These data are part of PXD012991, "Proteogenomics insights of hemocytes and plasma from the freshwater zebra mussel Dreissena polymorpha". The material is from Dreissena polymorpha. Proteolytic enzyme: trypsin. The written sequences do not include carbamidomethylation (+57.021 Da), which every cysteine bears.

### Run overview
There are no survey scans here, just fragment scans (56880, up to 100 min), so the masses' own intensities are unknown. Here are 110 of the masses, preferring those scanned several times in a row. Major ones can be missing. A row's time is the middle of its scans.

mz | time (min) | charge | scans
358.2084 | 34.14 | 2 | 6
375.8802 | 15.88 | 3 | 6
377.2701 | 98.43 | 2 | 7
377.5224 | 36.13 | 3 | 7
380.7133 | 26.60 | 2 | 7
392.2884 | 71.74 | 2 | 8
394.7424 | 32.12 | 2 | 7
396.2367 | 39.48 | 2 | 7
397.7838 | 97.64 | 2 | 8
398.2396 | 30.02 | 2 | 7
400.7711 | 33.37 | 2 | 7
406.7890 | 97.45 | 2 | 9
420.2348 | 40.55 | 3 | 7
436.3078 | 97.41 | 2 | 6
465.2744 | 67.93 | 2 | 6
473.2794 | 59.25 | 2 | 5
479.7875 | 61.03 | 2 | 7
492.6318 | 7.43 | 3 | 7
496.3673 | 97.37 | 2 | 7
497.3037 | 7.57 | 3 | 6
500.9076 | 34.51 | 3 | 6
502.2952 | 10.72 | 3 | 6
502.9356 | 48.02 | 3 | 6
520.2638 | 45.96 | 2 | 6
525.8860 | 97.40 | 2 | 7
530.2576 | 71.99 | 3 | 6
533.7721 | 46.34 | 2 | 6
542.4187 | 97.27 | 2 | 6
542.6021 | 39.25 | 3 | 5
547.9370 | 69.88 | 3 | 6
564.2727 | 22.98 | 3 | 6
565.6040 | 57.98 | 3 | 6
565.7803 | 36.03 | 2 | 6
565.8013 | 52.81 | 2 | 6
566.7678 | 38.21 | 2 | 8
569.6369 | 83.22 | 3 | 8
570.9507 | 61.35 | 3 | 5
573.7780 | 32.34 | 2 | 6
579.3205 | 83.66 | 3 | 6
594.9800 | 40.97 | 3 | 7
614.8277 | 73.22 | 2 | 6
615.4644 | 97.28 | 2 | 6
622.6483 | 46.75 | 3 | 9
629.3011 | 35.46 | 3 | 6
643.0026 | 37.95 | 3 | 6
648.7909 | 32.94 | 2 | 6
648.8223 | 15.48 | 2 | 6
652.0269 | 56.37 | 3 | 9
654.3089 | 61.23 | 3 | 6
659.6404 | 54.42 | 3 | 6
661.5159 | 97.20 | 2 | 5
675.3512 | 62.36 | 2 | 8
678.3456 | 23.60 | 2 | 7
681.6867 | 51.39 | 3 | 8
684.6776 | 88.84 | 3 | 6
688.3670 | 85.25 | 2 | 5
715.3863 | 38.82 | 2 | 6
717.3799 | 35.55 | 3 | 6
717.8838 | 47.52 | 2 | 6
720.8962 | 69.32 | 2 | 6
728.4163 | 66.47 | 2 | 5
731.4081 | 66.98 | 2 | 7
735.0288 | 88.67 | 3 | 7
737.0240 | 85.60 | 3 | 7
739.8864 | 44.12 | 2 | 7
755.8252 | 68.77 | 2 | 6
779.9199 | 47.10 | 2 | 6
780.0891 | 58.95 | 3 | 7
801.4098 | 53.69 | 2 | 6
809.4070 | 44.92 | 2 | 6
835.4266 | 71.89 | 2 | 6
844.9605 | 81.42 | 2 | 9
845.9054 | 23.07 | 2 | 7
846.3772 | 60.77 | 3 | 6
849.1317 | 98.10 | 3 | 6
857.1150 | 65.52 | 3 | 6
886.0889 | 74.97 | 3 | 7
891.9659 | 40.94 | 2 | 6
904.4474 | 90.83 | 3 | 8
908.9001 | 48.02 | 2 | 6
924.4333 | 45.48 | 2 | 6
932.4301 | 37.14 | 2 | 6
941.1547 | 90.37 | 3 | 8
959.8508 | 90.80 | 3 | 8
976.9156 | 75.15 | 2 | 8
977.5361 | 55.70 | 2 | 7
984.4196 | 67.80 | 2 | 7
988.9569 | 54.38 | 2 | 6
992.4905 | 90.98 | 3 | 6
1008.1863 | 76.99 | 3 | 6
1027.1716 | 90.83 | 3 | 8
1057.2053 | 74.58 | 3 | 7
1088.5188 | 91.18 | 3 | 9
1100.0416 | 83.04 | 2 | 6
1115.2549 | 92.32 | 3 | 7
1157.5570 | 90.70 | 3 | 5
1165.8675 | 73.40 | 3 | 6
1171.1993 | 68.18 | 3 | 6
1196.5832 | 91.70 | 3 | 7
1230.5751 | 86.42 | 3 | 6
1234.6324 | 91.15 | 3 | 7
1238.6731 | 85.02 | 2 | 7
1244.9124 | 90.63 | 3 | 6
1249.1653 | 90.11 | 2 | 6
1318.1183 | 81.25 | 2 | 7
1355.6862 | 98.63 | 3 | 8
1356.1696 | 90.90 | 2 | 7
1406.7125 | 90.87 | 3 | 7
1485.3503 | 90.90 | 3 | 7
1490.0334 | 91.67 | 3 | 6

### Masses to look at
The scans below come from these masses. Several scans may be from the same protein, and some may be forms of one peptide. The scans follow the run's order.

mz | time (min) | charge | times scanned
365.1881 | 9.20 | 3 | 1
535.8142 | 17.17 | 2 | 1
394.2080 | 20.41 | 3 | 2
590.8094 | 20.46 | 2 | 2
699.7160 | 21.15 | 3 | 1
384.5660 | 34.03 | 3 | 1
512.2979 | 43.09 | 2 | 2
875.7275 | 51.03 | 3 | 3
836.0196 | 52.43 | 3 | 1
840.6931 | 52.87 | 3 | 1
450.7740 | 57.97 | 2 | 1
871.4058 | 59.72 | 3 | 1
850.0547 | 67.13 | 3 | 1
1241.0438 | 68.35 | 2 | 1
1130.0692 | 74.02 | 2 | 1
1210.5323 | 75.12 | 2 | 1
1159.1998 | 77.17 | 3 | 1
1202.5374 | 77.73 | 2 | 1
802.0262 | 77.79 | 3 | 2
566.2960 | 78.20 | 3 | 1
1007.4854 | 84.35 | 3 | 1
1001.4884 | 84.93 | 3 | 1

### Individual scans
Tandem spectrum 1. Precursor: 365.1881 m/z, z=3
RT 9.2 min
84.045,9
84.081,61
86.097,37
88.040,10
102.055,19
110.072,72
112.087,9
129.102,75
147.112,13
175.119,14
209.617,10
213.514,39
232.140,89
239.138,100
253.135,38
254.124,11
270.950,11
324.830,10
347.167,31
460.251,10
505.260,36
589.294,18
Proposed peptides:
- NRPHEIDGR | 0.95
From: RRM domain-containing protein (DPMN_128758, A0A9D4H026)
Peaks accounted for:
84.045,9 immonium E-H2O
84.081,61 ?
86.097,37 immonium L/I
88.040,10 immonium D
102.055,19 immonium E
110.072,72 immonium H
112.087,9 immonium R-NH3
129.102,75 ?
147.112,13 ?
175.119,14 y1
209.617,10 ?
213.514,39 ?
232.140,89 y2
239.138,100 ?
253.135,38 b4++
254.124,11 b2-NH3
270.950,11 ?
324.830,10 ?
347.167,31 y3
460.251,10 y4
505.260,36 b4
589.294,18 y5

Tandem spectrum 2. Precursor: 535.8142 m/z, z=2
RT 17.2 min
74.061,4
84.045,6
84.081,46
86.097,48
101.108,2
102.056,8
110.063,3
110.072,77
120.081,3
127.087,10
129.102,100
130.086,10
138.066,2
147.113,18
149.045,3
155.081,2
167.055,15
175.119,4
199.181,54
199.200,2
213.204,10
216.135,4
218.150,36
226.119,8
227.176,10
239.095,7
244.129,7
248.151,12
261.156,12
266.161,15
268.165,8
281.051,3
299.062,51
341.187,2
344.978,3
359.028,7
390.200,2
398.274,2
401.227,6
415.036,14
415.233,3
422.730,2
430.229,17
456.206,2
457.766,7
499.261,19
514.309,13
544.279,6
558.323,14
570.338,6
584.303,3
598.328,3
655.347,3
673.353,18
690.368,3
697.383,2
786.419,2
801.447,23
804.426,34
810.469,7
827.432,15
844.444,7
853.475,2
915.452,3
Proposed peptides:
- LIK[Carbamyl]DKPDAK | 0.80
- [Carbamyl]-LIKDKPDAK | 0.10
The doubt is over which residue is modified.
From: RRM domain-containing protein (DPMN_128758, A0A9D4H026)
Peaks accounted for (top candidate):
74.061,4 ?
84.045,6 ?
84.081,46 immonium K-NH3
86.097,48 immonium L/I
101.108,2 immonium K
102.056,8 ?
110.063,3 ?
110.072,77 ?
120.081,3 ?
127.087,10 ?
129.102,100 y1-H2O
130.086,10 y1-NH3
138.066,2 ?
147.113,18 y1
149.045,3 ?
155.081,2 ?
167.055,15 ?
175.119,4 ?
199.181,54 a2
199.200,2 ?
213.204,10 ?
216.135,4 ?
218.150,36 y2
226.119,8 ?
227.176,10 b2
239.095,7 ?
244.129,7 ?
248.151,12 b4-H2O++
261.156,12 ?
266.161,15 ?
268.165,8 ?
281.051,3 ?
299.062,51 ?
341.187,2 ?
344.978,3 ?
359.028,7 ?
390.200,2 ?
398.274,2 b3
401.227,6 ?
415.036,14 ?
415.233,3 int K[Carbamyl]DK
422.730,2 y7++
430.229,17 y4
456.206,2 int DKPD
457.766,7 ?
499.261,19 ?
514.309,13 ?
544.279,6 ?
558.323,14 y5
570.338,6 ?
584.303,3 ?
598.328,3 ?
655.347,3 y6-H2O
673.353,18 y6
690.368,3 ?
697.383,2 ?
786.419,2 ?
801.447,23 ?
804.426,34 ?
810.469,7 ?
827.432,15 y7-NH3
844.444,7 y7
853.475,2 b7
915.452,3 ?

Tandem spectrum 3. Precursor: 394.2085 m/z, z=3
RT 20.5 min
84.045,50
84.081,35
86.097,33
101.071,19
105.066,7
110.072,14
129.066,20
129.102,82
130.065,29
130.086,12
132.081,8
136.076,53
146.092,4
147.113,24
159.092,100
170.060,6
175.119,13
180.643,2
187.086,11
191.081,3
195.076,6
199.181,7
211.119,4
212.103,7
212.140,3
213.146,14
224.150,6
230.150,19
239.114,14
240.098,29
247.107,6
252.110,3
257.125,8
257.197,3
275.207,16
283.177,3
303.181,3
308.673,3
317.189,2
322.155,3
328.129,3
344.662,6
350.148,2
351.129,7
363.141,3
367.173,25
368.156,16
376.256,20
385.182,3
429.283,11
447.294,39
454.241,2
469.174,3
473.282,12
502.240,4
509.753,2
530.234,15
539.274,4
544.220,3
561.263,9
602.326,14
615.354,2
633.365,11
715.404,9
Proposed peptides:
- QQQYWATKK | 0.99
From: RRM domain-containing protein (DPMN_128758, A0A9D4H026)
Peaks accounted for:
84.045,50 immonium Q-NH3
84.081,35 immonium K-NH3
86.097,33 ?
101.071,19 a1
105.066,7 ?
110.072,14 ?
129.066,20 ?
129.102,82 y1-H2O
130.065,29 ?
130.086,12 y1-NH3
132.081,8 ?
136.076,53 immonium Y
146.092,4 ?
147.113,24 y1
159.092,100 immonium W
170.060,6 ?
175.119,13 ?
180.643,2 ?
187.086,11 ?
191.081,3 ?
195.076,6 ?
199.181,7 ?
211.119,4 ?
212.103,7 ?
212.140,3 int TK-H2O
213.146,14 ?
224.150,6 y4++
230.150,19 int TK
239.114,14 b2-H2O
240.098,29 b2-NH3
247.107,6 ?
252.110,3 ?
257.125,8 b2
257.197,3 y2-H2O
275.207,16 y2
283.177,3 ?
303.181,3 ?
308.673,3 y5-NH3++
317.189,2 y5++
322.155,3 int YW-CO
328.129,3 ?
344.662,6 ?
350.148,2 int YW
351.129,7 ?
363.141,3 ?
367.173,25 b3-H2O
368.156,16 b3-NH3
376.256,20 y3
385.182,3 b3
429.283,11 y4-H2O
447.294,39 y4
454.241,2 y7-NH3++
469.174,3 ?
473.282,12 ?
502.240,4 ?
509.753,2 ?
530.234,15 b4-H2O
539.274,4 ?
544.220,3 ?
561.263,9 ?
602.326,14 ?
615.354,2 ?
633.365,11 y5
715.404,9 ?

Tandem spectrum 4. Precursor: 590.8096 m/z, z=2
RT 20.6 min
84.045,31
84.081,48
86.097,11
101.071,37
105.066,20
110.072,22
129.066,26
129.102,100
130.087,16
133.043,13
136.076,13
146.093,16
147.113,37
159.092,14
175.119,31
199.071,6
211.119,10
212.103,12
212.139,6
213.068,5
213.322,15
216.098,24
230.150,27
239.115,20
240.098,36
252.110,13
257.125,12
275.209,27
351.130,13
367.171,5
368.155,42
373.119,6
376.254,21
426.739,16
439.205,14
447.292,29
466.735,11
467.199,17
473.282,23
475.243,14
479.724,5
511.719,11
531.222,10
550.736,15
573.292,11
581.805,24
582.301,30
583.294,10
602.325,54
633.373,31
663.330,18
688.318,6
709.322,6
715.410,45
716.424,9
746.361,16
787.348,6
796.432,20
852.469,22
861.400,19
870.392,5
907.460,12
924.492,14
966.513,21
Same neutral mass as scan 3, at another charge and at about the same time. The peaks in common include that scan's b2, y1, y2, y3, y4 and y5.
Proposed peptides:
- QQQYWATKK | 0.99
From: RRM domain-containing protein (DPMN_128758, A0A9D4H026)
Peaks accounted for:
84.045,31 immonium Q-NH3
84.081,48 immonium K-NH3
86.097,11 ?
101.071,37 a1
105.066,20 ?
110.072,22 ?
129.066,26 ?
129.102,100 y1-H2O
130.087,16 y1-NH3
133.043,13 ?
136.076,13 immonium Y
146.093,16 ?
147.113,37 y1
159.092,14 immonium W
175.119,31 ?
199.071,6 ?
211.119,10 ?
212.103,12 ?
212.139,6 ?
213.068,5 ?
213.322,15 ?
216.098,24 ?
230.150,27 ?
239.115,20 b2-H2O
240.098,36 b2-NH3
252.110,13 ?
257.125,12 b2
275.209,27 y2
351.130,13 ?
367.171,5 b3-H2O
368.155,42 b3-NH3
373.119,6 ?
376.254,21 y3
426.739,16 ?
439.205,14 ?
447.292,29 y4
466.735,11 ?
467.199,17 ?
473.282,23 ?
475.243,14 ?
479.724,5 ?
511.719,11 ?
531.222,10 b4-NH3
550.736,15 ?
573.292,11 ?
581.805,24 prec-H2O++
582.301,30 prec-NH3++
583.294,10 ?
602.325,54 ?
633.373,31 y5
663.330,18 ?
688.318,6 ?
709.322,6 ?
715.410,45 ?
716.424,9 ?
746.361,16 ?
787.348,6 b6-H2O
796.432,20 y6
852.469,22 ?
861.400,19 ?
870.392,5 ?
907.460,12 y7-NH3
924.492,14 y7
966.513,21 ?

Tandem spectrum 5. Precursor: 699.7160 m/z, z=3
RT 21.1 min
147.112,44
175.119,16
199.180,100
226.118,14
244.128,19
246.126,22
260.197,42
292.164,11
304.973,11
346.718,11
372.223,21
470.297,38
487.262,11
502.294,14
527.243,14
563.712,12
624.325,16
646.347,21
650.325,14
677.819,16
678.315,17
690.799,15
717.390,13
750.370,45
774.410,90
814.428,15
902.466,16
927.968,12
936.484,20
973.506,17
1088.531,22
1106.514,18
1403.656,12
Proposed peptides:
- LIKDKPDAKDAQGAGSGGGALK | 0.99
From: RRM domain-containing protein (DPMN_128758, A0A9D4H026)
Peaks accounted for:
147.112,44 y1
175.119,16 ?
199.180,100 a2
226.118,14 ?
244.128,19 int KD
246.126,22 ?
260.197,42 y2
292.164,11 ?
304.973,11 ?
346.718,11 ?
372.223,21 int KDK
470.297,38 b4
487.262,11 y12++
502.294,14 y6
527.243,14 int PDAKD
563.712,12 ?
624.325,16 y20+++
646.347,21 y8
650.325,14 ?
677.819,16 ?
678.315,17 ?
690.799,15 ?
717.390,13 y9
750.370,45 y17++
774.410,90 y10
814.428,15 y18++
902.466,16 y11
927.968,12 ?
936.484,20 ?
973.506,17 y12
1088.531,22 y13
1106.514,18 ?
1403.656,12 ?

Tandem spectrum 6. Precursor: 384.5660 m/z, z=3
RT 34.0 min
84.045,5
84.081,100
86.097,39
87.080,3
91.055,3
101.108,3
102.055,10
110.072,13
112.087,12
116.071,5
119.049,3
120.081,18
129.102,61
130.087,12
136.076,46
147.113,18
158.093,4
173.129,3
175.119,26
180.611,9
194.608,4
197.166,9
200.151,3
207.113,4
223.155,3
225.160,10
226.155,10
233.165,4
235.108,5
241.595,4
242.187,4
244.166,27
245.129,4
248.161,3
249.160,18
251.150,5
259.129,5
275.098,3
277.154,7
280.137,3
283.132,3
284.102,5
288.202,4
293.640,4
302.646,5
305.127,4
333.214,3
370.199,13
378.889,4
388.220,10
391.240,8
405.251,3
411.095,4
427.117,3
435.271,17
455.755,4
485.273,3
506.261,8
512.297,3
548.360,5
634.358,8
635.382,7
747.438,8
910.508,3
Proposed peptides:
- KLYIKDFPK | 0.99
From: RRM domain-containing protein (DPMN_128758, A0A9D4H026)
Peaks accounted for:
84.045,5 ?
84.081,100 immonium K-NH3
86.097,39 immonium L/I
87.080,3 ?
91.055,3 ?
101.108,3 a1
102.055,10 ?
110.072,13 ?
112.087,12 ?
116.071,5 ?
119.049,3 ?
120.081,18 immonium F
129.102,61 y1-H2O
130.087,12 y1-NH3
136.076,46 immonium Y
147.113,18 y1
158.093,4 ?
173.129,3 ?
175.119,26 ?
180.611,9 ?
194.608,4 ?
197.166,9 ?
200.151,3 ?
207.113,4 ?
223.155,3 ?
225.160,10 b2-NH3
226.155,10 y2-H2O
233.165,4 ?
235.108,5 ?
241.595,4 ?
242.187,4 b2
244.166,27 y2
245.129,4 ?
248.161,3 ?
249.160,18 ?
251.150,5 ?
259.129,5 ?
275.098,3 ?
277.154,7 ?
280.137,3 ?
283.132,3 ?
284.102,5 ?
288.202,4 ?
293.640,4 ?
302.646,5 ?
305.127,4 ?
333.214,3 ?
370.199,13 ?
378.889,4 prec-NH3+++
388.220,10 b3-NH3
391.240,8 y3
405.251,3 b3
411.095,4 ?
427.117,3 ?
435.271,17 ?
455.755,4 y7++
485.273,3 ?
506.261,8 y4
512.297,3 y8++
548.360,5 ?
634.358,8 y5
635.382,7 ?
747.438,8 y6
910.508,3 y7

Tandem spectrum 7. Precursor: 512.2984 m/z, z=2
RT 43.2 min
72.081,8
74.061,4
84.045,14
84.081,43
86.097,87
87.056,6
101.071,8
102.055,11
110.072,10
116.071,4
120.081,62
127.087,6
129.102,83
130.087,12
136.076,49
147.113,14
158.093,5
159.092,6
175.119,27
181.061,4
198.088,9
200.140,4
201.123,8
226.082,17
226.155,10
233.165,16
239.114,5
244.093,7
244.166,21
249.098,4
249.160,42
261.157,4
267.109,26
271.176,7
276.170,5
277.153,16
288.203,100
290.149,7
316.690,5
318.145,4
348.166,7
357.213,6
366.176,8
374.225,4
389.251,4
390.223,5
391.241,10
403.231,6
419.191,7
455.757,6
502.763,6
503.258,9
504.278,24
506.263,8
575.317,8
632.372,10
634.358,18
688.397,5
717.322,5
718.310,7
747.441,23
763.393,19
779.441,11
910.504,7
Relative to scan 6, this peptide measures about 128.09 Da lighter. Shared peaks include that scan's y1, y2, y4, y5, y6, y7 and y7++. Shifted by that mass: that scan's b3 to 277.153 (b2 here).
Proposed peptides:
- LYIKDFPK | 0.99
From: RRM domain-containing protein (DPMN_128758, A0A9D4H026)
Peaks accounted for:
72.081,8 ?
74.061,4 ?
84.045,14 ?
84.081,43 immonium K-NH3
86.097,87 immonium L/I
87.056,6 ?
101.071,8 ?
102.055,11 ?
110.072,10 ?
116.071,4 ?
120.081,62 immonium F
127.087,6 ?
129.102,83 y1-H2O
130.087,12 y1-NH3
136.076,49 immonium Y
147.113,14 y1
158.093,5 ?
159.092,6 ?
175.119,27 ?
181.061,4 ?
198.088,9 ?
200.140,4 ?
201.123,8 ?
226.082,17 ?
226.155,10 y2-H2O
233.165,16 ?
239.114,5 ?
244.093,7 ?
244.166,21 y2
249.098,4 ?
249.160,42 a2
261.157,4 ?
267.109,26 ?
271.176,7 ?
276.170,5 ?
277.153,16 b2
288.203,100 ?
290.149,7 ?
316.690,5 ?
318.145,4 ?
348.166,7 ?
357.213,6 int IKD
366.176,8 ?
374.225,4 y6++
389.251,4 ?
390.223,5 ?
391.241,10 ?
403.231,6 ?
419.191,7 ?
455.757,6 y7++
502.763,6 ?
503.258,9 ?
504.278,24 ?
506.263,8 y4
575.317,8 ?
632.372,10 ?
634.358,18 y5
688.397,5 ?
717.322,5 ?
718.310,7 ?
747.441,23 y6
763.393,19 ?
779.441,11 ?
910.504,7 y7

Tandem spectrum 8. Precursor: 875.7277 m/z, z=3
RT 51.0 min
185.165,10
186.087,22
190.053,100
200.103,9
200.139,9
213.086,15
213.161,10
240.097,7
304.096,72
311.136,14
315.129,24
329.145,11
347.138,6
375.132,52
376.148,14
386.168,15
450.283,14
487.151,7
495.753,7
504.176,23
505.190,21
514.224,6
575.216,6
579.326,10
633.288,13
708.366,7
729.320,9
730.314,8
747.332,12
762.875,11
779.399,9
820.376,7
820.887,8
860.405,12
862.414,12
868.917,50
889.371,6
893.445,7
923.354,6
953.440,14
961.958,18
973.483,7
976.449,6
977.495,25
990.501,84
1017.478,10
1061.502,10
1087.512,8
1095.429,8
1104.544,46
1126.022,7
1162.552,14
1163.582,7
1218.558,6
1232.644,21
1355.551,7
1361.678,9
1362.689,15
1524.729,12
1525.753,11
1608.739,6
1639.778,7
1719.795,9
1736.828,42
Proposed peptides:
- [Acetyl]-M[Oxidation]NAEAQWPDYEKNPNAEEFRK | 0.99
From: RRM domain-containing protein (DPMN_128758, A0A9D4H026)
Peaks accounted for:
185.165,10 ?
186.087,22 int NA
190.053,100 b1
200.103,9 int AQ
200.139,9 ?
213.086,15 int PD
213.161,10 ?
240.097,7 b2-CH4SO
304.096,72 b2
311.136,14 b3-CH4SO
315.129,24 int NAE
329.145,11 int EAQ
347.138,6 a3
375.132,52 b3
376.148,14 int PDY
386.168,15 int NAEA
450.283,14 y3
487.151,7 b4-NH3
495.753,7 y8++
504.176,23 b4
505.190,21 int PDYE
514.224,6 ?
575.216,6 b5
579.326,10 y4
633.288,13 int PDYEK
708.366,7 y5
729.320,9 ?
730.314,8 ?
747.332,12 int PDYEKN
762.875,11 y12++
779.399,9 y6
820.376,7 ?
820.887,8 ?
860.405,12 y14-NH3++
862.414,12 ?
868.917,50 y14++
889.371,6 ?
893.445,7 y7
923.354,6 ?
953.440,14 y15-NH3++
961.958,18 y15++
973.483,7 y8-NH3
976.449,6 ?
977.495,25 ?
990.501,84 y8
1017.478,10 y16-NH3++
1061.502,10 y17++
1087.512,8 y9-NH3
1095.429,8 ?
1104.544,46 y9
1126.022,7 y18++
1162.552,14 ?
1163.582,7 ?
1218.558,6 y20++
1232.644,21 y10
1355.551,7 ?
1361.678,9 y11
1362.689,15 ?
1524.729,12 y12
1525.753,11 ?
1608.739,6 ?
1639.778,7 y13
1719.795,9 y14-NH3
1736.828,42 y14

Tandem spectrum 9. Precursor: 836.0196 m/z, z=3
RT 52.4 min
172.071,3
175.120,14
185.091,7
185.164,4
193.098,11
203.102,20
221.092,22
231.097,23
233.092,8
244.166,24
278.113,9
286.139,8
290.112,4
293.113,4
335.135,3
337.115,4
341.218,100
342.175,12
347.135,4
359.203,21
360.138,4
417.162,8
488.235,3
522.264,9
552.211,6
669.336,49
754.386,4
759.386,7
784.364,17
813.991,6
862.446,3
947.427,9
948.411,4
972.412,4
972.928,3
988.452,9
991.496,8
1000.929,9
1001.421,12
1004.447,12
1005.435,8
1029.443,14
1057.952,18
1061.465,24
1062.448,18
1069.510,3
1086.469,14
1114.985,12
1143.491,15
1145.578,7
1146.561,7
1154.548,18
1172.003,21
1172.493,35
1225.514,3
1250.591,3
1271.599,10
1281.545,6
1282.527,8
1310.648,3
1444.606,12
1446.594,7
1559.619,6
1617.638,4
Proposed peptides:
- YGGGGGGGGGGRGDYGYGGYDFYPSR | 0.99
From: RRM domain-containing protein (DPMN_128758, A0A9D4H026)
Peaks accounted for:
172.071,3 int GGG
175.120,14 y1
185.091,7 int PS
185.164,4 ?
193.098,11 a2
203.102,20 ?
221.092,22 b2
231.097,23 ?
233.092,8 ?
244.166,24 ?
278.113,9 b3
286.139,8 ?
290.112,4 ?
293.113,4 ?
335.135,3 b4
337.115,4 ?
341.218,100 ?
342.175,12 y3-NH3
347.135,4 ?
359.203,21 y3
360.138,4 ?
417.162,8 ?
488.235,3 ?
522.264,9 y4
552.211,6 ?
669.336,49 y5
754.386,4 ?
759.386,7 ?
784.364,17 y6
813.991,6 ?
862.446,3 ?
947.427,9 y7
948.411,4 ?
972.412,4 y18++
972.928,3 ?
988.452,9 ?
991.496,8 ?
1000.929,9 y19++
1001.421,12 ?
1004.447,12 y8
1005.435,8 ?
1029.443,14 y20++
1057.952,18 y21++
1061.465,24 y9
1062.448,18 b14
1069.510,3 ?
1086.469,14 y22++
1114.985,12 y23++
1143.491,15 y24++
1145.578,7 ?
1146.561,7 ?
1154.548,18 ?
1172.003,21 y25++
1172.493,35 ?
1225.514,3 b15
1250.591,3 ?
1271.599,10 ?
1281.545,6 y11
1282.527,8 b16
1310.648,3 ?
1444.606,12 y12
1446.594,7 ?
1559.619,6 b19
1617.638,4 ?

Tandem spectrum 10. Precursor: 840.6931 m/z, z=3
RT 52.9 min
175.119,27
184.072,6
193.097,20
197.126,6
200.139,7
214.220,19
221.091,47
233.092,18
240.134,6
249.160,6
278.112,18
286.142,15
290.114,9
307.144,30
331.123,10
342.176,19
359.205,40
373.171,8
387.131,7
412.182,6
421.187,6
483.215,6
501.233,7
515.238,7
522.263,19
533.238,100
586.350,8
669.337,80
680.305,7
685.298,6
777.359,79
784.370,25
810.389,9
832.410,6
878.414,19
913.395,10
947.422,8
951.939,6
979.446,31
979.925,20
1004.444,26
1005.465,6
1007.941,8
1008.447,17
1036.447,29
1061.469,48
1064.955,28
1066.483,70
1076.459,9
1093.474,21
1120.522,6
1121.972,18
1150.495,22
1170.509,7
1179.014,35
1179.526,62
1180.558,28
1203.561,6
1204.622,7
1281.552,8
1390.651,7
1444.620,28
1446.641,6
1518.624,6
Proposed peptides: none found

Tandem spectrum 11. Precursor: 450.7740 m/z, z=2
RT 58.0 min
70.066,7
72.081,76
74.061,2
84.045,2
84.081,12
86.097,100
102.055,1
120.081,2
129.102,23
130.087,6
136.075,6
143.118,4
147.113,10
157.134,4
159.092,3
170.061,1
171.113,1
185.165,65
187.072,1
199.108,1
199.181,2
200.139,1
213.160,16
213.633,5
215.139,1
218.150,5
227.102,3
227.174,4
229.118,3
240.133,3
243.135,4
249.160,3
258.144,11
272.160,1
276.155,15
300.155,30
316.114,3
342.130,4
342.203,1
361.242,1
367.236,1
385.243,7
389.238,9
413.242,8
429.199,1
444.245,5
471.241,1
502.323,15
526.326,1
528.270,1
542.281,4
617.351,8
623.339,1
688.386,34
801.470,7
Proposed peptides:
- VLADLLEK | 0.99
From: Choline transporter-like protein (DPMN_146273, A0A9D4F5J5)
Peaks accounted for:
70.066,7 ?
72.081,76 immonium V
74.061,2 ?
84.045,2 immonium E-H2O
84.081,12 immonium K-NH3
86.097,100 immonium L/I
102.055,1 immonium E
120.081,2 ?
129.102,23 y1-H2O
130.087,6 y1-NH3
136.075,6 ?
143.118,4 ?
147.113,10 y1
157.134,4 ?
159.092,3 ?
170.061,1 ?
171.113,1 ?
185.165,65 a2
187.072,1 int AD
199.108,1 ?
199.181,2 int LL-CO
200.139,1 ?
213.160,16 b2
213.633,5 ?
215.139,1 int LE-CO
218.150,5 ?
227.102,3 ?
227.174,4 int LL
229.118,3 int DL
240.133,3 ?
243.135,4 int LE
249.160,3 ?
258.144,11 y2-H2O
272.160,1 ?
276.155,15 y2
300.155,30 int LAD
316.114,3 ?
342.130,4 ?
342.203,1 int DLL
361.242,1 ?
367.236,1 ?
385.243,7 ?
389.238,9 y3
413.242,8 int LADL
429.199,1 ?
444.245,5 ?
471.241,1 ?
502.323,15 y4
526.326,1 ?
528.270,1 ?
542.281,4 ?
617.351,8 y5
623.339,1 ?
688.386,34 y6
801.470,7 y7

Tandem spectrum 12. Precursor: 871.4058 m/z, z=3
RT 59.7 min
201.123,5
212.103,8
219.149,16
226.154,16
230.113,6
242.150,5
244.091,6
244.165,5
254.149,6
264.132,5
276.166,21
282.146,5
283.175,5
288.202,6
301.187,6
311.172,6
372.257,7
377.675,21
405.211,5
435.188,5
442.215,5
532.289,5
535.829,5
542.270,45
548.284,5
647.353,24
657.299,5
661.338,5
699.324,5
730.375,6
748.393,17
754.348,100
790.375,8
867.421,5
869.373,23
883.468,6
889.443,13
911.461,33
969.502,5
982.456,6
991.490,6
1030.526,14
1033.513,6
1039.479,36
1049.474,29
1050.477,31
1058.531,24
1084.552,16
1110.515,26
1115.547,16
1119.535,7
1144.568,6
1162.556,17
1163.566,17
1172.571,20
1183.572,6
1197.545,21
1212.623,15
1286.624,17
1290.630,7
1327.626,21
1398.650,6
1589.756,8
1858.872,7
Proposed peptides:
- MGPGVFVDGCPTTQICVEECPKK picked at isotope +3 | 0.90
From: Choline transporter-like protein (DPMN_146273, A0A9D4F5J5)
Peaks accounted for:
201.123,5 ?
212.103,8 ?
219.149,16 ?
226.154,16 ?
230.113,6 ?
242.150,5 ?
244.091,6 ?
244.165,5 ?
254.149,6 ?
264.132,5 ?
276.166,21 ?
282.146,5 ?
283.175,5 ?
288.202,6 ?
301.187,6 ?
311.172,6 ?
372.257,7 y3
377.675,21 ?
405.211,5 ?
435.188,5 ?
442.215,5 b5
532.289,5 y4
535.829,5 ?
542.270,45 ?
548.284,5 ?
647.353,24 ?
657.299,5 ?
661.338,5 y5
699.324,5 ?
730.375,6 ?
748.393,17 ?
754.348,100 ?
790.375,8 y6
867.421,5 ?
869.373,23 ?
883.468,6 ?
889.443,13 y7
911.461,33 ?
969.502,5 ?
982.456,6 ?
991.490,6 ?
1030.526,14 ?
1033.513,6 ?
1039.479,36 ?
1049.474,29 y8
1050.477,31 y8 isotope
1058.531,24 ?
1084.552,16 ?
1110.515,26 ?
1115.547,16 ?
1119.535,7 ?
1144.568,6 y9-H2O
1162.556,17 y9
1163.566,17 y9 isotope
1172.571,20 ?
1183.572,6 ?
1197.545,21 ?
1212.623,15 ?
1286.624,17 ?
1290.630,7 y10
1327.626,21 ?
1398.650,6 ?
1589.756,8 y13
1858.872,7 ?

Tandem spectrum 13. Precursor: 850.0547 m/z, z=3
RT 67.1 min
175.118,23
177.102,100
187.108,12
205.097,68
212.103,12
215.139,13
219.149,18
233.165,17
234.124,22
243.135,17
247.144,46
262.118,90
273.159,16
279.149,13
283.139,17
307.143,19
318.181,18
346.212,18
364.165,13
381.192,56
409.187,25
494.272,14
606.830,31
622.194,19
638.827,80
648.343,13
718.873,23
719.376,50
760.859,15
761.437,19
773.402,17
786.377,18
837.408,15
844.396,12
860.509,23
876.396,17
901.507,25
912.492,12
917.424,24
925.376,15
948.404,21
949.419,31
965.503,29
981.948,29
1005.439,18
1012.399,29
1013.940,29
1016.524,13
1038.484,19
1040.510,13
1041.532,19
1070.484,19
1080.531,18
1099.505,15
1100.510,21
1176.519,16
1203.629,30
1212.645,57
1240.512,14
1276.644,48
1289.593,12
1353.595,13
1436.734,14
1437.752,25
Proposed peptides:
- GFGFIEFDDEDPVDKCNLM[Oxidation]RK | 0.99
From: RRM domain-containing protein (DPMN_128758, A0A9D4H026)
Peaks accounted for:
175.118,23 ?
177.102,100 a2
187.108,12 ?
205.097,68 b2
212.103,12 ?
215.139,13 ?
219.149,18 ?
233.165,17 ?
234.124,22 a3
243.135,17 ?
247.144,46 ?
262.118,90 b3
273.159,16 ?
279.149,13 ?
283.139,17 ?
307.143,19 ?
318.181,18 int GFI
346.212,18 ?
364.165,13 ?
381.192,56 a4
409.187,25 b4
494.272,14 ?
606.830,31 y10-CH4SO++
622.194,19 ?
638.827,80 y10++
648.343,13 ?
718.873,23 ?
719.376,50 ?
760.859,15 y12++
761.437,19 ?
773.402,17 y6-CH4SO
786.377,18 ?
837.408,15 y6
844.396,12 ?
860.509,23 ?
876.396,17 ?
901.507,25 y7-CH4SO
912.492,12 ?
917.424,24 y15-CH4SO++
925.376,15 ?
948.404,21 ?
949.419,31 y15++
965.503,29 y7
981.948,29 y16-CH4SO++
1005.439,18 y16-NH3++
1012.399,29 ?
1013.940,29 y16++
1016.524,13 y8-CH4SO
1038.484,19 y17-CH4SO++
1040.510,13 ?
1041.532,19 ?
1070.484,19 y17++
1080.531,18 y8
1099.505,15 ?
1100.510,21 ?
1176.519,16 ?
1203.629,30 ?
1212.645,57 y10-CH4SO
1240.512,14 ?
1276.644,48 y10
1289.593,12 ?
1353.595,13 ?
1436.734,14 ?
1437.752,25 ?

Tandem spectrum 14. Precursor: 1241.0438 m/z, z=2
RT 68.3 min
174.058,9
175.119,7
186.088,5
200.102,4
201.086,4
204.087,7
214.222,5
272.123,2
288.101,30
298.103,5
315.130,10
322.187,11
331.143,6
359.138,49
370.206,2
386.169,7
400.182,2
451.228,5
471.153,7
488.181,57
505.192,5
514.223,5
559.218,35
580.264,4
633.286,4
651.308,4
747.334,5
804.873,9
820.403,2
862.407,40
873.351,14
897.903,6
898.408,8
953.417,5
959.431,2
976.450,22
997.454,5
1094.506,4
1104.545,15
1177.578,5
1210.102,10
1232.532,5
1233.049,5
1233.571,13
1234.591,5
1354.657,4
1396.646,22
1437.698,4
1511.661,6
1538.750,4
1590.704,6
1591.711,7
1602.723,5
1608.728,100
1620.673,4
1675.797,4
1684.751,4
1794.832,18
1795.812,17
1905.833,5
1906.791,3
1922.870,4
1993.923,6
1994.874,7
Proposed peptides:
- [Acetyl]-MNAEAQWPDYEKNPNAEEFR | 0.99
From: RRM domain-containing protein (DPMN_128758, A0A9D4H026)
Peaks accounted for:
174.058,9 b1
175.119,7 y1
186.088,5 int NA
200.102,4 int AQ
201.086,4 int AE
204.087,7 ?
214.222,5 ?
272.123,2 int AEA
288.101,30 b2
298.103,5 ?
315.130,10 int NAE
322.187,11 y2
331.143,6 a3
359.138,49 b3
370.206,2 ?
386.169,7 int NAEA
400.182,2 int AEAQ
451.228,5 y3
471.153,7 b4-NH3
488.181,57 b4
505.192,5 int PDYE
514.223,5 ?
559.218,35 b5
580.264,4 y4
633.286,4 int PDYEK
651.308,4 y5
747.334,5 y6-H2O
804.873,9 y13++
820.403,2 ?
862.407,40 y7
873.351,14 b7
897.903,6 y14++
898.408,8 y14++ isotope
953.417,5 y15-NH3++
959.431,2 y8-NH3
976.450,22 y8
997.454,5 y16++
1094.506,4 ?
1104.545,15 y9
1177.578,5 ?
1210.102,10 ?
1232.532,5 prec-NH3++
1233.049,5 ?
1233.571,13 y10
1234.591,5 ?
1354.657,4 ?
1396.646,22 y11
1437.698,4 ?
1511.661,6 y12
1538.750,4 ?
1590.704,6 y13-H2O
1591.711,7 y13-NH3
1602.723,5 ?
1608.728,100 y13
1620.673,4 ?
1675.797,4 ?
1684.751,4 ?
1794.832,18 ?
1795.812,17 ?
1905.833,5 y15-NH3
1906.791,3 ?
1922.870,4 y15
1993.923,6 y16
1994.874,7 ?

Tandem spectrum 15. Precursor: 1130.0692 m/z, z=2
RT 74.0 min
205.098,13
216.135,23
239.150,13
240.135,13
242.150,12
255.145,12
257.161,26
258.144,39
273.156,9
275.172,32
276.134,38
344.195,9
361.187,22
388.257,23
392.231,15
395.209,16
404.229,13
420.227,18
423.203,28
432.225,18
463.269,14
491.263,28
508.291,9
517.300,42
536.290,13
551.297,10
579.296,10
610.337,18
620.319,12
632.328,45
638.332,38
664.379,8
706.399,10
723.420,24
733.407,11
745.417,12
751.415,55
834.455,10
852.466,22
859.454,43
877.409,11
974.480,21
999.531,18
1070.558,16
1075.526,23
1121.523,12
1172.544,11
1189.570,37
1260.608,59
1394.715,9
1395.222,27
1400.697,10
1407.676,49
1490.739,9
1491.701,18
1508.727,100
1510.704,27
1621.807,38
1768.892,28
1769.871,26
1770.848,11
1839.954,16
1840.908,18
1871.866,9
Proposed peptides:
- SKGFAFITFANTDNIDEIQK | 0.99
From: RRM domain-containing protein (DPMN_128758, A0A9D4H026)
Peaks accounted for:
205.098,13 int GF
216.135,23 b2
239.150,13 ?
240.135,13 ?
242.150,12 int IQ
255.145,12 b3-H2O
257.161,26 y2-H2O
258.144,39 y2-NH3
273.156,9 b3
275.172,32 y2
276.134,38 int GFA
344.195,9 ?
361.187,22 ?
388.257,23 y3
392.231,15 a4
395.209,16 ?
404.229,13 int KGFA
420.227,18 b4
423.203,28 int GFAF
432.225,18 ?
463.269,14 a5
491.263,28 b5
508.291,9 ?
517.300,42 y4
536.290,13 ?
551.297,10 ?
579.296,10 ?
610.337,18 a6
620.319,12 b6-H2O
632.328,45 y5
638.332,38 b6
664.379,8 ?
706.399,10 ?
723.420,24 a7
733.407,11 b7-H2O
745.417,12 y6
751.415,55 b7
834.455,10 b8-H2O
852.466,22 b8
859.454,43 y7
877.409,11 ?
974.480,21 y8
999.531,18 b9
1070.558,16 b10
1075.526,23 y9
1121.523,12 ?
1172.544,11 y10-NH3
1189.570,37 y10
1260.608,59 y11
1394.715,9 ?
1395.222,27 ?
1400.697,10 b13
1407.676,49 y12
1490.739,9 ?
1491.701,18 y13-NH3
1508.727,100 y13
1510.704,27 ?
1621.807,38 y14
1768.892,28 y15
1769.871,26 ?
1770.848,11 ?
1839.954,16 ?
1840.908,18 ?
1871.866,9 b17

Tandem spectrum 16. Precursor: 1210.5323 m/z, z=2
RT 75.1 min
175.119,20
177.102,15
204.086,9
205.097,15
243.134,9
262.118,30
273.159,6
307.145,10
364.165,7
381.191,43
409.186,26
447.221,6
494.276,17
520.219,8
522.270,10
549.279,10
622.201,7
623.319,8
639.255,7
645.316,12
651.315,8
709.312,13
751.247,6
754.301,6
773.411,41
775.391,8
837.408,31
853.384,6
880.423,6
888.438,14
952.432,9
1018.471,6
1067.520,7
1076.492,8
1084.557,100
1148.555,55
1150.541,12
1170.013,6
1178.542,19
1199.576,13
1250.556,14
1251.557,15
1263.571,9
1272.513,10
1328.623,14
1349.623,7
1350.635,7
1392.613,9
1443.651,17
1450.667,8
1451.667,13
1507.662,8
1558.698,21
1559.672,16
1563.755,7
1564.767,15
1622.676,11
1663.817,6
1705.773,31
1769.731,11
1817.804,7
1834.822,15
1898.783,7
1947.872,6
Relative to scan 13, this peptide measures about 128.09 Da lighter. The peaks in common include scan 13's b2, b3 and b4. Shifted by that mass: that scan's y6 to 709.312 (y5 here), y7 to 837.408 (y6 here), y8 to 952.432 (y7 here), y10 to 1148.555 (y9 here).
Proposed peptides:
- GFGFIEFDDEDPVDKCNLM[Oxidation]R | 0.99
From: RRM domain-containing protein (DPMN_128758, A0A9D4H026)
Peaks accounted for:
175.119,20 y1
177.102,15 a2
204.086,9 ?
205.097,15 b2
243.134,9 ?
262.118,30 b3
273.159,6 ?
307.145,10 ?
364.165,7 ?
381.191,43 a4
409.186,26 b4
447.221,6 int GFIE
494.276,17 a5
520.219,8 ?
522.270,10 b5
549.279,10 y4
622.201,7 ?
623.319,8 a6
639.255,7 ?
645.316,12 y5-CH4SO
651.315,8 b6
709.312,13 y5
751.247,6 ?
754.301,6 ?
773.411,41 y6-CH4SO
775.391,8 ?
837.408,31 y6
853.384,6 ?
880.423,6 ?
888.438,14 y7-CH4SO
952.432,9 y7
1018.471,6 ?
1067.520,7 ?
1076.492,8 ?
1084.557,100 y9-CH4SO
1148.555,55 y9
1150.541,12 ?
1170.013,6 ?
1178.542,19 ?
1199.576,13 y10-CH4SO
1250.556,14 ?
1251.557,15 ?
1263.571,9 y10
1272.513,10 b11
1328.623,14 y11-CH4SO
1349.623,7 ?
1350.635,7 ?
1392.613,9 y11
1443.651,17 y12-CH4SO
1450.667,8 ?
1451.667,13 ?
1507.662,8 y12
1558.698,21 ?
1559.672,16 ?
1563.755,7 ?
1564.767,15 ?
1622.676,11 y13
1663.817,6 ?
1705.773,31 ?
1769.731,11 y14
1817.804,7 ?
1834.822,15 ?
1898.783,7 y15
1947.872,6 y16-CH4SO
Looks chimeric with: ALTDAGNNVLTVTMQDCNNVIR, 2+, precursor 1210.09. Ions: y6 (775.391), y8 (1018.471), y10 (1250.556), y11 (1349.623), y12 (1450.667), y13 (1563.755)

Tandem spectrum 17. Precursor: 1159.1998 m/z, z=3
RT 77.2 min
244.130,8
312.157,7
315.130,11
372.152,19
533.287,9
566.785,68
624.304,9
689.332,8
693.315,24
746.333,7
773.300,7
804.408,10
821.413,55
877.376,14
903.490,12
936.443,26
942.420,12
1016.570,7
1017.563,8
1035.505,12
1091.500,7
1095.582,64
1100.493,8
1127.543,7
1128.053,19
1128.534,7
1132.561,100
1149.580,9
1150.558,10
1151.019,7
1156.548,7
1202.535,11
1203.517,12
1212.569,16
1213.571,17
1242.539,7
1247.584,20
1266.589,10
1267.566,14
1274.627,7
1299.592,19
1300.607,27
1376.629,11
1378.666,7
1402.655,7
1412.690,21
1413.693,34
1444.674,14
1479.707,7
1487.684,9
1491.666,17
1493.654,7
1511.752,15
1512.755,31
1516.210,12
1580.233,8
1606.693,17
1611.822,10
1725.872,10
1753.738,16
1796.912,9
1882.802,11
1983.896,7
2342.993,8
Proposed peptides:
- DAQGAGSGGGALKGFGFIEFDDEDPVDKCNLMR picked at isotope +2 | 0.99
From: RRM domain-containing protein (DPMN_128758, A0A9D4H026)
Peaks accounted for:
244.130,8 int DK
312.157,7 int DPV
315.130,11 b3
372.152,19 b4
533.287,9 y4
566.785,68 y9++
624.304,9 y10++
689.332,8 ?
693.315,24 y5
746.333,7 y12++
773.300,7 ?
804.408,10 ?
821.413,55 y6
877.376,14 y14++
903.490,12 ?
936.443,26 y7
942.420,12 b12
1016.570,7 ?
1017.563,8 ?
1035.505,12 y8
1091.500,7 y18-H2O++
1095.582,64 ?
1100.493,8 y18++
1127.543,7 b14
1128.053,19 ?
1128.534,7 ?
1132.561,100 y9
1149.580,9 ?
1150.558,10 ?
1151.019,7 ?
1156.548,7 ?
1202.535,11 y20++
1203.517,12 ?
1212.569,16 ?
1213.571,17 ?
1242.539,7 ?
1247.584,20 y10
1266.589,10 y21++
1267.566,14 ?
1274.627,7 b15
1299.592,19 ?
1300.607,27 ?
1376.629,11 y11
1378.666,7 y24-NH3++
1402.655,7 ?
1412.690,21 ?
1413.693,34 ?
1444.674,14 ?
1479.707,7 ?
1487.684,9 y27++
1491.666,17 y12
1493.654,7 ?
1511.752,15 ?
1512.755,31 ?
1516.210,12 y28++
1580.233,8 y30++
1606.693,17 y13
1611.822,10 ?
1725.872,10 ?
1753.738,16 y14
1796.912,9 ?
1882.802,11 y15
1983.896,7 ?
2342.993,8 ?

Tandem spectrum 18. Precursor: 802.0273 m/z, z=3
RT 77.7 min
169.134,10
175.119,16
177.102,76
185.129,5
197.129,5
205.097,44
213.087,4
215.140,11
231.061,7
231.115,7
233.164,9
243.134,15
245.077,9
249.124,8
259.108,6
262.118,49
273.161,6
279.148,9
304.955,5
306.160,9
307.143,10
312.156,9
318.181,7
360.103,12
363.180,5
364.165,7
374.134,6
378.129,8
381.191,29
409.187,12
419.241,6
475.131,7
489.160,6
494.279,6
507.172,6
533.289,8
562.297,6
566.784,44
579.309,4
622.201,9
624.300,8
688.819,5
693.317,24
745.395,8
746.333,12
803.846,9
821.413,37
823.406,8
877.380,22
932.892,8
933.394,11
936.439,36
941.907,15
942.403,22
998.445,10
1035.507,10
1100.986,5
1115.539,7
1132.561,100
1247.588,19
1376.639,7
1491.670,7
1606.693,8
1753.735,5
Relative to scan 16, this peptide measures about 15.99 Da lighter. Recurring here: scan 16's b2, b3, b4 and y1. Shifted by that mass: that scan's y4 to 533.289, y5 to 693.317, y6 to 821.413, y7 to 936.439, y9 to 1132.561.
Proposed peptides:
- GFGFIEFDDEDPVDKCNLMR | 0.99
From: RRM domain-containing protein (DPMN_128758, A0A9D4H026)
Peaks accounted for:
169.134,10 int PV-CO
175.119,16 y1
177.102,76 a2
185.129,5 ?
197.129,5 int PV
205.097,44 b2
213.087,4 int DP
215.140,11 int IE-CO
231.061,7 int DD
231.115,7 ?
233.164,9 ?
243.134,15 int IE
245.077,9 int DE
249.124,8 ?
259.108,6 ?
262.118,49 b3
273.161,6 ?
279.148,9 ?
304.955,5 ?
306.160,9 y2
307.143,10 ?
312.156,9 int DPV
318.181,7 int GFI
360.103,12 int DDE
363.180,5 ?
364.165,7 ?
374.134,6 ?
378.129,8 int FDD
381.191,29 a4
409.187,12 b4
419.241,6 y3
475.131,7 int DDED
489.160,6 ?
494.279,6 ?
507.172,6 int EFDD
533.289,8 y4
562.297,6 ?
566.784,44 y9++
579.309,4 ?
622.201,9 ?
624.300,8 y10++
688.819,5 y11++
693.317,24 y5
745.395,8 ?
746.333,12 y12++
803.846,9 y13++
821.413,37 y6
823.406,8 ?
877.380,22 y14++
932.892,8 y15-H2O++
933.394,11 y15-NH3++
936.439,36 y7
941.907,15 y15++
942.403,22 y15++ isotope
998.445,10 y16++
1035.507,10 y8
1100.986,5 ?
1115.539,7 y9-NH3
1132.561,100 y9
1247.588,19 y10
1376.639,7 y11
1491.670,7 y12
1606.693,8 y13
1753.735,5 ?

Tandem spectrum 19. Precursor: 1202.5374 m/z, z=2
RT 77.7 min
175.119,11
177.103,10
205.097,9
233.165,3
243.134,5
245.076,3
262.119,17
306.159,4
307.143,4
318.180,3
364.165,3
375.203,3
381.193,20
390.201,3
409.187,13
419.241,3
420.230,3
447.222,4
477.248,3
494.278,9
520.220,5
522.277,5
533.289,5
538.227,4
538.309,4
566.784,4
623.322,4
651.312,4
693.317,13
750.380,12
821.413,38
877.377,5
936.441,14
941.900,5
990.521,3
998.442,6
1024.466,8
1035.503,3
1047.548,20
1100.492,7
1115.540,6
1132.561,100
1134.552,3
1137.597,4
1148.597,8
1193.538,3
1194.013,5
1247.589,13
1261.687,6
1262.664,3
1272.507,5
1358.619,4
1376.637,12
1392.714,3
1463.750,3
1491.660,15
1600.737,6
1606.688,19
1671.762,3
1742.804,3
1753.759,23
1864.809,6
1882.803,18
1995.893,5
Same neutral mass as scan 18, in a different charge state and at about the same time. Recurring here: that scan's y9, y10, y11, y12, y13, y14++, y15++ and y16++.
Proposed peptides:
- GFGFIEFDDEDPVDKCNLMR | 0.99
From: RRM domain-containing protein (DPMN_128758, A0A9D4H026)
Peaks accounted for:
175.119,11 y1
177.103,10 a2
205.097,9 b2
233.165,3 ?
243.134,5 int IE
245.076,3 int DE
262.119,17 b3
306.159,4 y2
307.143,4 ?
318.180,3 int GFI
364.165,3 ?
375.203,3 ?
381.193,20 a4
390.201,3 int FIE
409.187,13 b4
419.241,3 y3
420.230,3 ?
447.222,4 int GFIE
477.248,3 ?
494.278,9 a5
520.220,5 ?
522.277,5 b5
533.289,5 y4
538.227,4 ?
538.309,4 ?
566.784,4 ?
623.322,4 a6
651.312,4 b6
693.317,13 y5
750.380,12 ?
821.413,38 y6
877.377,5 y14++
936.441,14 y7
941.900,5 y15++
990.521,3 ?
998.442,6 y16++
1024.466,8 ?
1035.503,3 y8
1047.548,20 ?
1100.492,7 y18++
1115.540,6 y9-NH3
1132.561,100 y9
1134.552,3 ?
1137.597,4 ?
1148.597,8 ?
1193.538,3 prec-H2O++
1194.013,5 prec-NH3++
1247.589,13 y10
1261.687,6 ?
1262.664,3 ?
1272.507,5 b11
1358.619,4 y11-H2O
1376.637,12 y11
1392.714,3 ?
1463.750,3 ?
1491.660,15 y12
1600.737,6 ?
1606.688,19 y13
1671.762,3 ?
1742.804,3 ?
1753.759,23 y14
1864.809,6 y15-H2O
1882.803,18 y15
1995.893,5 y16

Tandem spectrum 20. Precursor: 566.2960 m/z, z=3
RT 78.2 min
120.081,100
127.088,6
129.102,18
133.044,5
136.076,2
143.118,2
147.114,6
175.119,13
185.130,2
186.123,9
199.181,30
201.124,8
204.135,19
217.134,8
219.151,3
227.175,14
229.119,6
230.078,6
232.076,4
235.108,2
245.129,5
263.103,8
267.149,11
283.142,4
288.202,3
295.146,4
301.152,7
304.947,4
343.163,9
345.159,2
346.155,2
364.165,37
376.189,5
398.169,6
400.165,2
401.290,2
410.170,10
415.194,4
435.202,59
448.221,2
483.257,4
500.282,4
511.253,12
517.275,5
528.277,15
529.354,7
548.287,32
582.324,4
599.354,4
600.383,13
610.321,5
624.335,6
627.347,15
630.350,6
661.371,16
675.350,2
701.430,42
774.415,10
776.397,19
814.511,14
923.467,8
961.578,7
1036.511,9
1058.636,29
Proposed peptides:
- GKDNLVFFDLIACGK | 0.99
From: Choline transporter-like protein (DPMN_146273, A0A9D4F5J5)
Peaks accounted for:
120.081,100 immonium F
127.088,6 ?
129.102,18 y1-H2O
133.044,5 immonium C(cam)
136.076,2 ?
143.118,2 ?
147.114,6 y1
175.119,13 ?
185.130,2 int IA
186.123,9 b2
199.181,30 int LI-CO
201.124,8 int DL-CO
204.135,19 y2
217.134,8 ?
219.151,3 ?
227.175,14 int LI
229.119,6 int DL
230.078,6 int DN
232.076,4 int AC
235.108,2 int FD-CO
245.129,5 ?
263.103,8 int FD
267.149,11 int FF-CO
283.142,4 b3-H2O
288.202,3 ?
295.146,4 int FF
301.152,7 b3
304.947,4 ?
343.163,9 int DNL
345.159,2 int IAC
346.155,2 y3-H2O
364.165,37 y3
376.189,5 int FDL
398.169,6 b4-NH3
400.165,2 ?
401.290,2 ?
410.170,10 int FFD
415.194,4 b4
435.202,59 y4
448.221,2 ?
483.257,4 ?
500.282,4 a5
511.253,12 b5-NH3
517.275,5 ?
528.277,15 b5
529.354,7 ?
548.287,32 y5
582.324,4 ?
599.354,4 a6
600.383,13 ?
610.321,5 b6-NH3
624.335,6 ?
627.347,15 b6
630.350,6 ?
661.371,16 y6
675.350,2 ?
701.430,42 ?
774.415,10 b7
776.397,19 y7
814.511,14 ?
923.467,8 y8
961.578,7 ?
1036.511,9 b9
1058.636,29 ?

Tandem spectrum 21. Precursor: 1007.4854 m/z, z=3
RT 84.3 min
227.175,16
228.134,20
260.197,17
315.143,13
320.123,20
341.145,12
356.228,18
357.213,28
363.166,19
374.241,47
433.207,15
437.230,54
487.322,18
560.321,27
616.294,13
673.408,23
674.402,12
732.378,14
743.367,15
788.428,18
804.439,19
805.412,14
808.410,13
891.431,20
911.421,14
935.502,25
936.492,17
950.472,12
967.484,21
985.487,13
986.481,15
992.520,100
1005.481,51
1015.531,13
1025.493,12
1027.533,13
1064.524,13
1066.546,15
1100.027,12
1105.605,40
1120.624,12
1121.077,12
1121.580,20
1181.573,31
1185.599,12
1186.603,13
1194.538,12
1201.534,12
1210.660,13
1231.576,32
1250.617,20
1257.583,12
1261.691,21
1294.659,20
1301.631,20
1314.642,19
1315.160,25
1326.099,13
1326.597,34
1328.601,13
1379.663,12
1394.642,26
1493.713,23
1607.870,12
Proposed peptides:
- DM[Oxidation]KEEELTEEMRDVFAQYGTIINIK picked at isotope +2 | 0.90
From: RRM domain-containing protein (DPMN_128758, A0A9D4H026)
Peaks accounted for:
227.175,16 ?
228.134,20 ?
260.197,17 y2
315.143,13 ?
320.123,20 ?
341.145,12 ?
356.228,18 y3-H2O
357.213,28 y3-NH3
363.166,19 a3
374.241,47 y3
433.207,15 ?
437.230,54 ?
487.322,18 y4
560.321,27 ?
616.294,13 ?
673.408,23 ?
674.402,12 ?
732.378,14 ?
743.367,15 ?
788.428,18 ?
804.439,19 ?
805.412,14 ?
808.410,13 ?
891.431,20 ?
911.421,14 ?
935.502,25 ?
936.492,17 ?
950.472,12 ?
967.484,21 ?
985.487,13 prec-CH4SO+++
986.481,15 ?
992.520,100 ?
1005.481,51 ?
1015.531,13 ?
1025.493,12 ?
1027.533,13 ?
1064.524,13 y18++
1066.546,15 ?
1100.027,12 ?
1105.605,40 ?
1120.624,12 y10
1121.077,12 y19++
1121.580,20 y19++ isotope
1181.573,31 ?
1185.599,12 y20++
1186.603,13 ?
1194.538,12 ?
1201.534,12 ?
1210.660,13 ?
1231.576,32 ?
1250.617,20 ?
1257.583,12 ?
1261.691,21 ?
1294.659,20 ?
1301.631,20 ?
1314.642,19 y22++
1315.160,25 ?
1326.099,13 ?
1326.597,34 ?
1328.601,13 ?
1379.663,12 ?
1394.642,26 ?
1493.713,23 ?
1607.870,12 ?

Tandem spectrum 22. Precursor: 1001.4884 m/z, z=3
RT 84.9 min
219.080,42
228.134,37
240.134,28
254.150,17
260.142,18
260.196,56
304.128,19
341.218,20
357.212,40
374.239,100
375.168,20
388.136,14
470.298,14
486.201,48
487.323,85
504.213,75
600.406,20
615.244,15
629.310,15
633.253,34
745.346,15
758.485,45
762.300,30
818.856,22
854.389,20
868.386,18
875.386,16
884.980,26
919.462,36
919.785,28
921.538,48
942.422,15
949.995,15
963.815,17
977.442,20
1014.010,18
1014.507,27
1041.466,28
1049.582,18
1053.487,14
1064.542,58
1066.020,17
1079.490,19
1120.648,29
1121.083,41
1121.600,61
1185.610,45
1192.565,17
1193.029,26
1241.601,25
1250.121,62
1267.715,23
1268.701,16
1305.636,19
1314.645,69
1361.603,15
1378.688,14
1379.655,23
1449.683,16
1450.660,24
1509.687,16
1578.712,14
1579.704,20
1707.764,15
Proposed peptides:
- DMKEEELTEEMRDVFAQYGTIINIK | 0.99
From: RRM domain-containing protein (DPMN_128758, A0A9D4H026)
Peaks accounted for:
219.080,42 a2
228.134,37 int IN
240.134,28 ?
254.150,17 ?
260.142,18 int MK
260.196,56 y2
304.128,19 ?
341.218,20 int IIN
357.212,40 y3-NH3
374.239,100 y3
375.168,20 b3
388.136,14 int EEE
470.298,14 y4-NH3
486.201,48 b4-H2O
487.323,85 y4
504.213,75 b4
600.406,20 y5
615.244,15 b5-H2O
629.310,15 ?
633.253,34 b5
745.346,15 ?
758.485,45 y7
762.300,30 b6
818.856,22 b13++
854.389,20 ?
868.386,18 b14++
875.386,16 b7
884.980,26 y15++
919.462,36 y23+++
919.785,28 ?
921.538,48 y8
942.422,15 ?
949.995,15 ?
963.815,17 ?
977.442,20 b16++
1014.010,18 y17++
1014.507,27 y17++ isotope
1041.466,28 b17++
1049.582,18 y9
1053.487,14 ?
1064.542,58 y18++
1066.020,17 ?
1079.490,19 ?
1120.648,29 y10
1121.083,41 y19++
1121.600,61 ?
1185.610,45 y20++
1192.565,17 ?
1193.029,26 b20-H2O++
1241.601,25 y21-NH3++
1250.121,62 y21++
1267.715,23 y11
1268.701,16 ?
1305.636,19 y22-H2O++
1314.645,69 y22++
1361.603,15 ?
1378.688,14 y23++
1379.655,23 ?
1449.683,16 ?
1450.660,24 ?
1509.687,16 ?
1578.712,14 ?
1579.704,20 ?
1707.764,15 ?

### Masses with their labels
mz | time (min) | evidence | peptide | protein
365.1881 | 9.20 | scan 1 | NRPHEIDGR | RRM domain-containing protein (A0A9D4H026)
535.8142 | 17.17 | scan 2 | LIK[Carbamyl]DKPDAK (site uncertain) | RRM domain-containing protein (A0A9D4H026)
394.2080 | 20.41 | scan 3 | QQQYWATKK | RRM domain-containing protein (A0A9D4H026)
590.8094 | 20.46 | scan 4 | QQQYWATKK | RRM domain-containing protein (A0A9D4H026)
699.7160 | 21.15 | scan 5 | LIKDKPDAKDAQGAGSGGGALK | RRM domain-containing protein (A0A9D4H026)
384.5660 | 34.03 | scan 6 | KLYIKDFPK | RRM domain-containing protein (A0A9D4H026)
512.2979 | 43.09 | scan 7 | LYIKDFPK | RRM domain-containing protein (A0A9D4H026)
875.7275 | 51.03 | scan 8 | [Acetyl]-M[Oxidation]NAEAQWPDYEKNPNAEEFRK | RRM domain-containing protein (A0A9D4H026)
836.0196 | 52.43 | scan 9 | YGGGGGGGGGGRGDYGYGGYDFYPSR | RRM domain-containing protein (A0A9D4H026)
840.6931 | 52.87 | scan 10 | unknown | -
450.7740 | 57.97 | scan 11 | VLADLLEK | Choline transporter-like protein (A0A9D4F5J5)
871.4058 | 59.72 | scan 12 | MGPGVFVDGCPTTQICVEECPKK picked at isotope +3 | Choline transporter-like protein (A0A9D4F5J5)
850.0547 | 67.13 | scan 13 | GFGFIEFDDEDPVDKCNLM[Oxidation]RK | RRM domain-containing protein (A0A9D4H026)
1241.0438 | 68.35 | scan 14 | [Acetyl]-MNAEAQWPDYEKNPNAEEFR | RRM domain-containing protein (A0A9D4H026)
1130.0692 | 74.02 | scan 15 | SKGFAFITFANTDNIDEIQK | RRM domain-containing protein (A0A9D4H026)
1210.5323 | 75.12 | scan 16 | GFGFIEFDDEDPVDKCNLM[Oxidation]R | RRM domain-containing protein (A0A9D4H026)
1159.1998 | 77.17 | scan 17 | DAQGAGSGGGALKGFGFIEFDDEDPVDKCNLMR picked at isotope +2 | RRM domain-containing protein (A0A9D4H026)
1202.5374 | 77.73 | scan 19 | GFGFIEFDDEDPVDKCNLMR | RRM domain-containing protein (A0A9D4H026)
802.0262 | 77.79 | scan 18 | GFGFIEFDDEDPVDKCNLMR | RRM domain-containing protein (A0A9D4H026)
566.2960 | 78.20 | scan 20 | GKDNLVFFDLIACGK | Choline transporter-like protein (A0A9D4F5J5)
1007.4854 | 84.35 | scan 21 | DM[Oxidation]KEEELTEEMRDVFAQYGTIINIK picked at isotope +2 | RRM domain-containing protein (A0A9D4H026)
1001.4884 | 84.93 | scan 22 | DMKEEELTEEMRDVFAQYGTIINIK | RRM domain-containing protein (A0A9D4H026)

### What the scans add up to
- Scans 1, 2, 3, 4, 5, 6, 7, 8, 9, 13, 14, 15, 16, 17, 18, 19, 21 and 22: 14 peptides of RRM domain-containing protein (DPMN_128758, A0A9D4H026). These scans cover residues 1-21, 61-89, 100-184 and 237-262 of its 279 residues.
- Scans 11, 12 and 20: 3 peptides of Choline transporter-like protein (DPMN_146273, A0A9D4F5J5). These scans cover residues 85-122 and 180-187 of its 437 residues.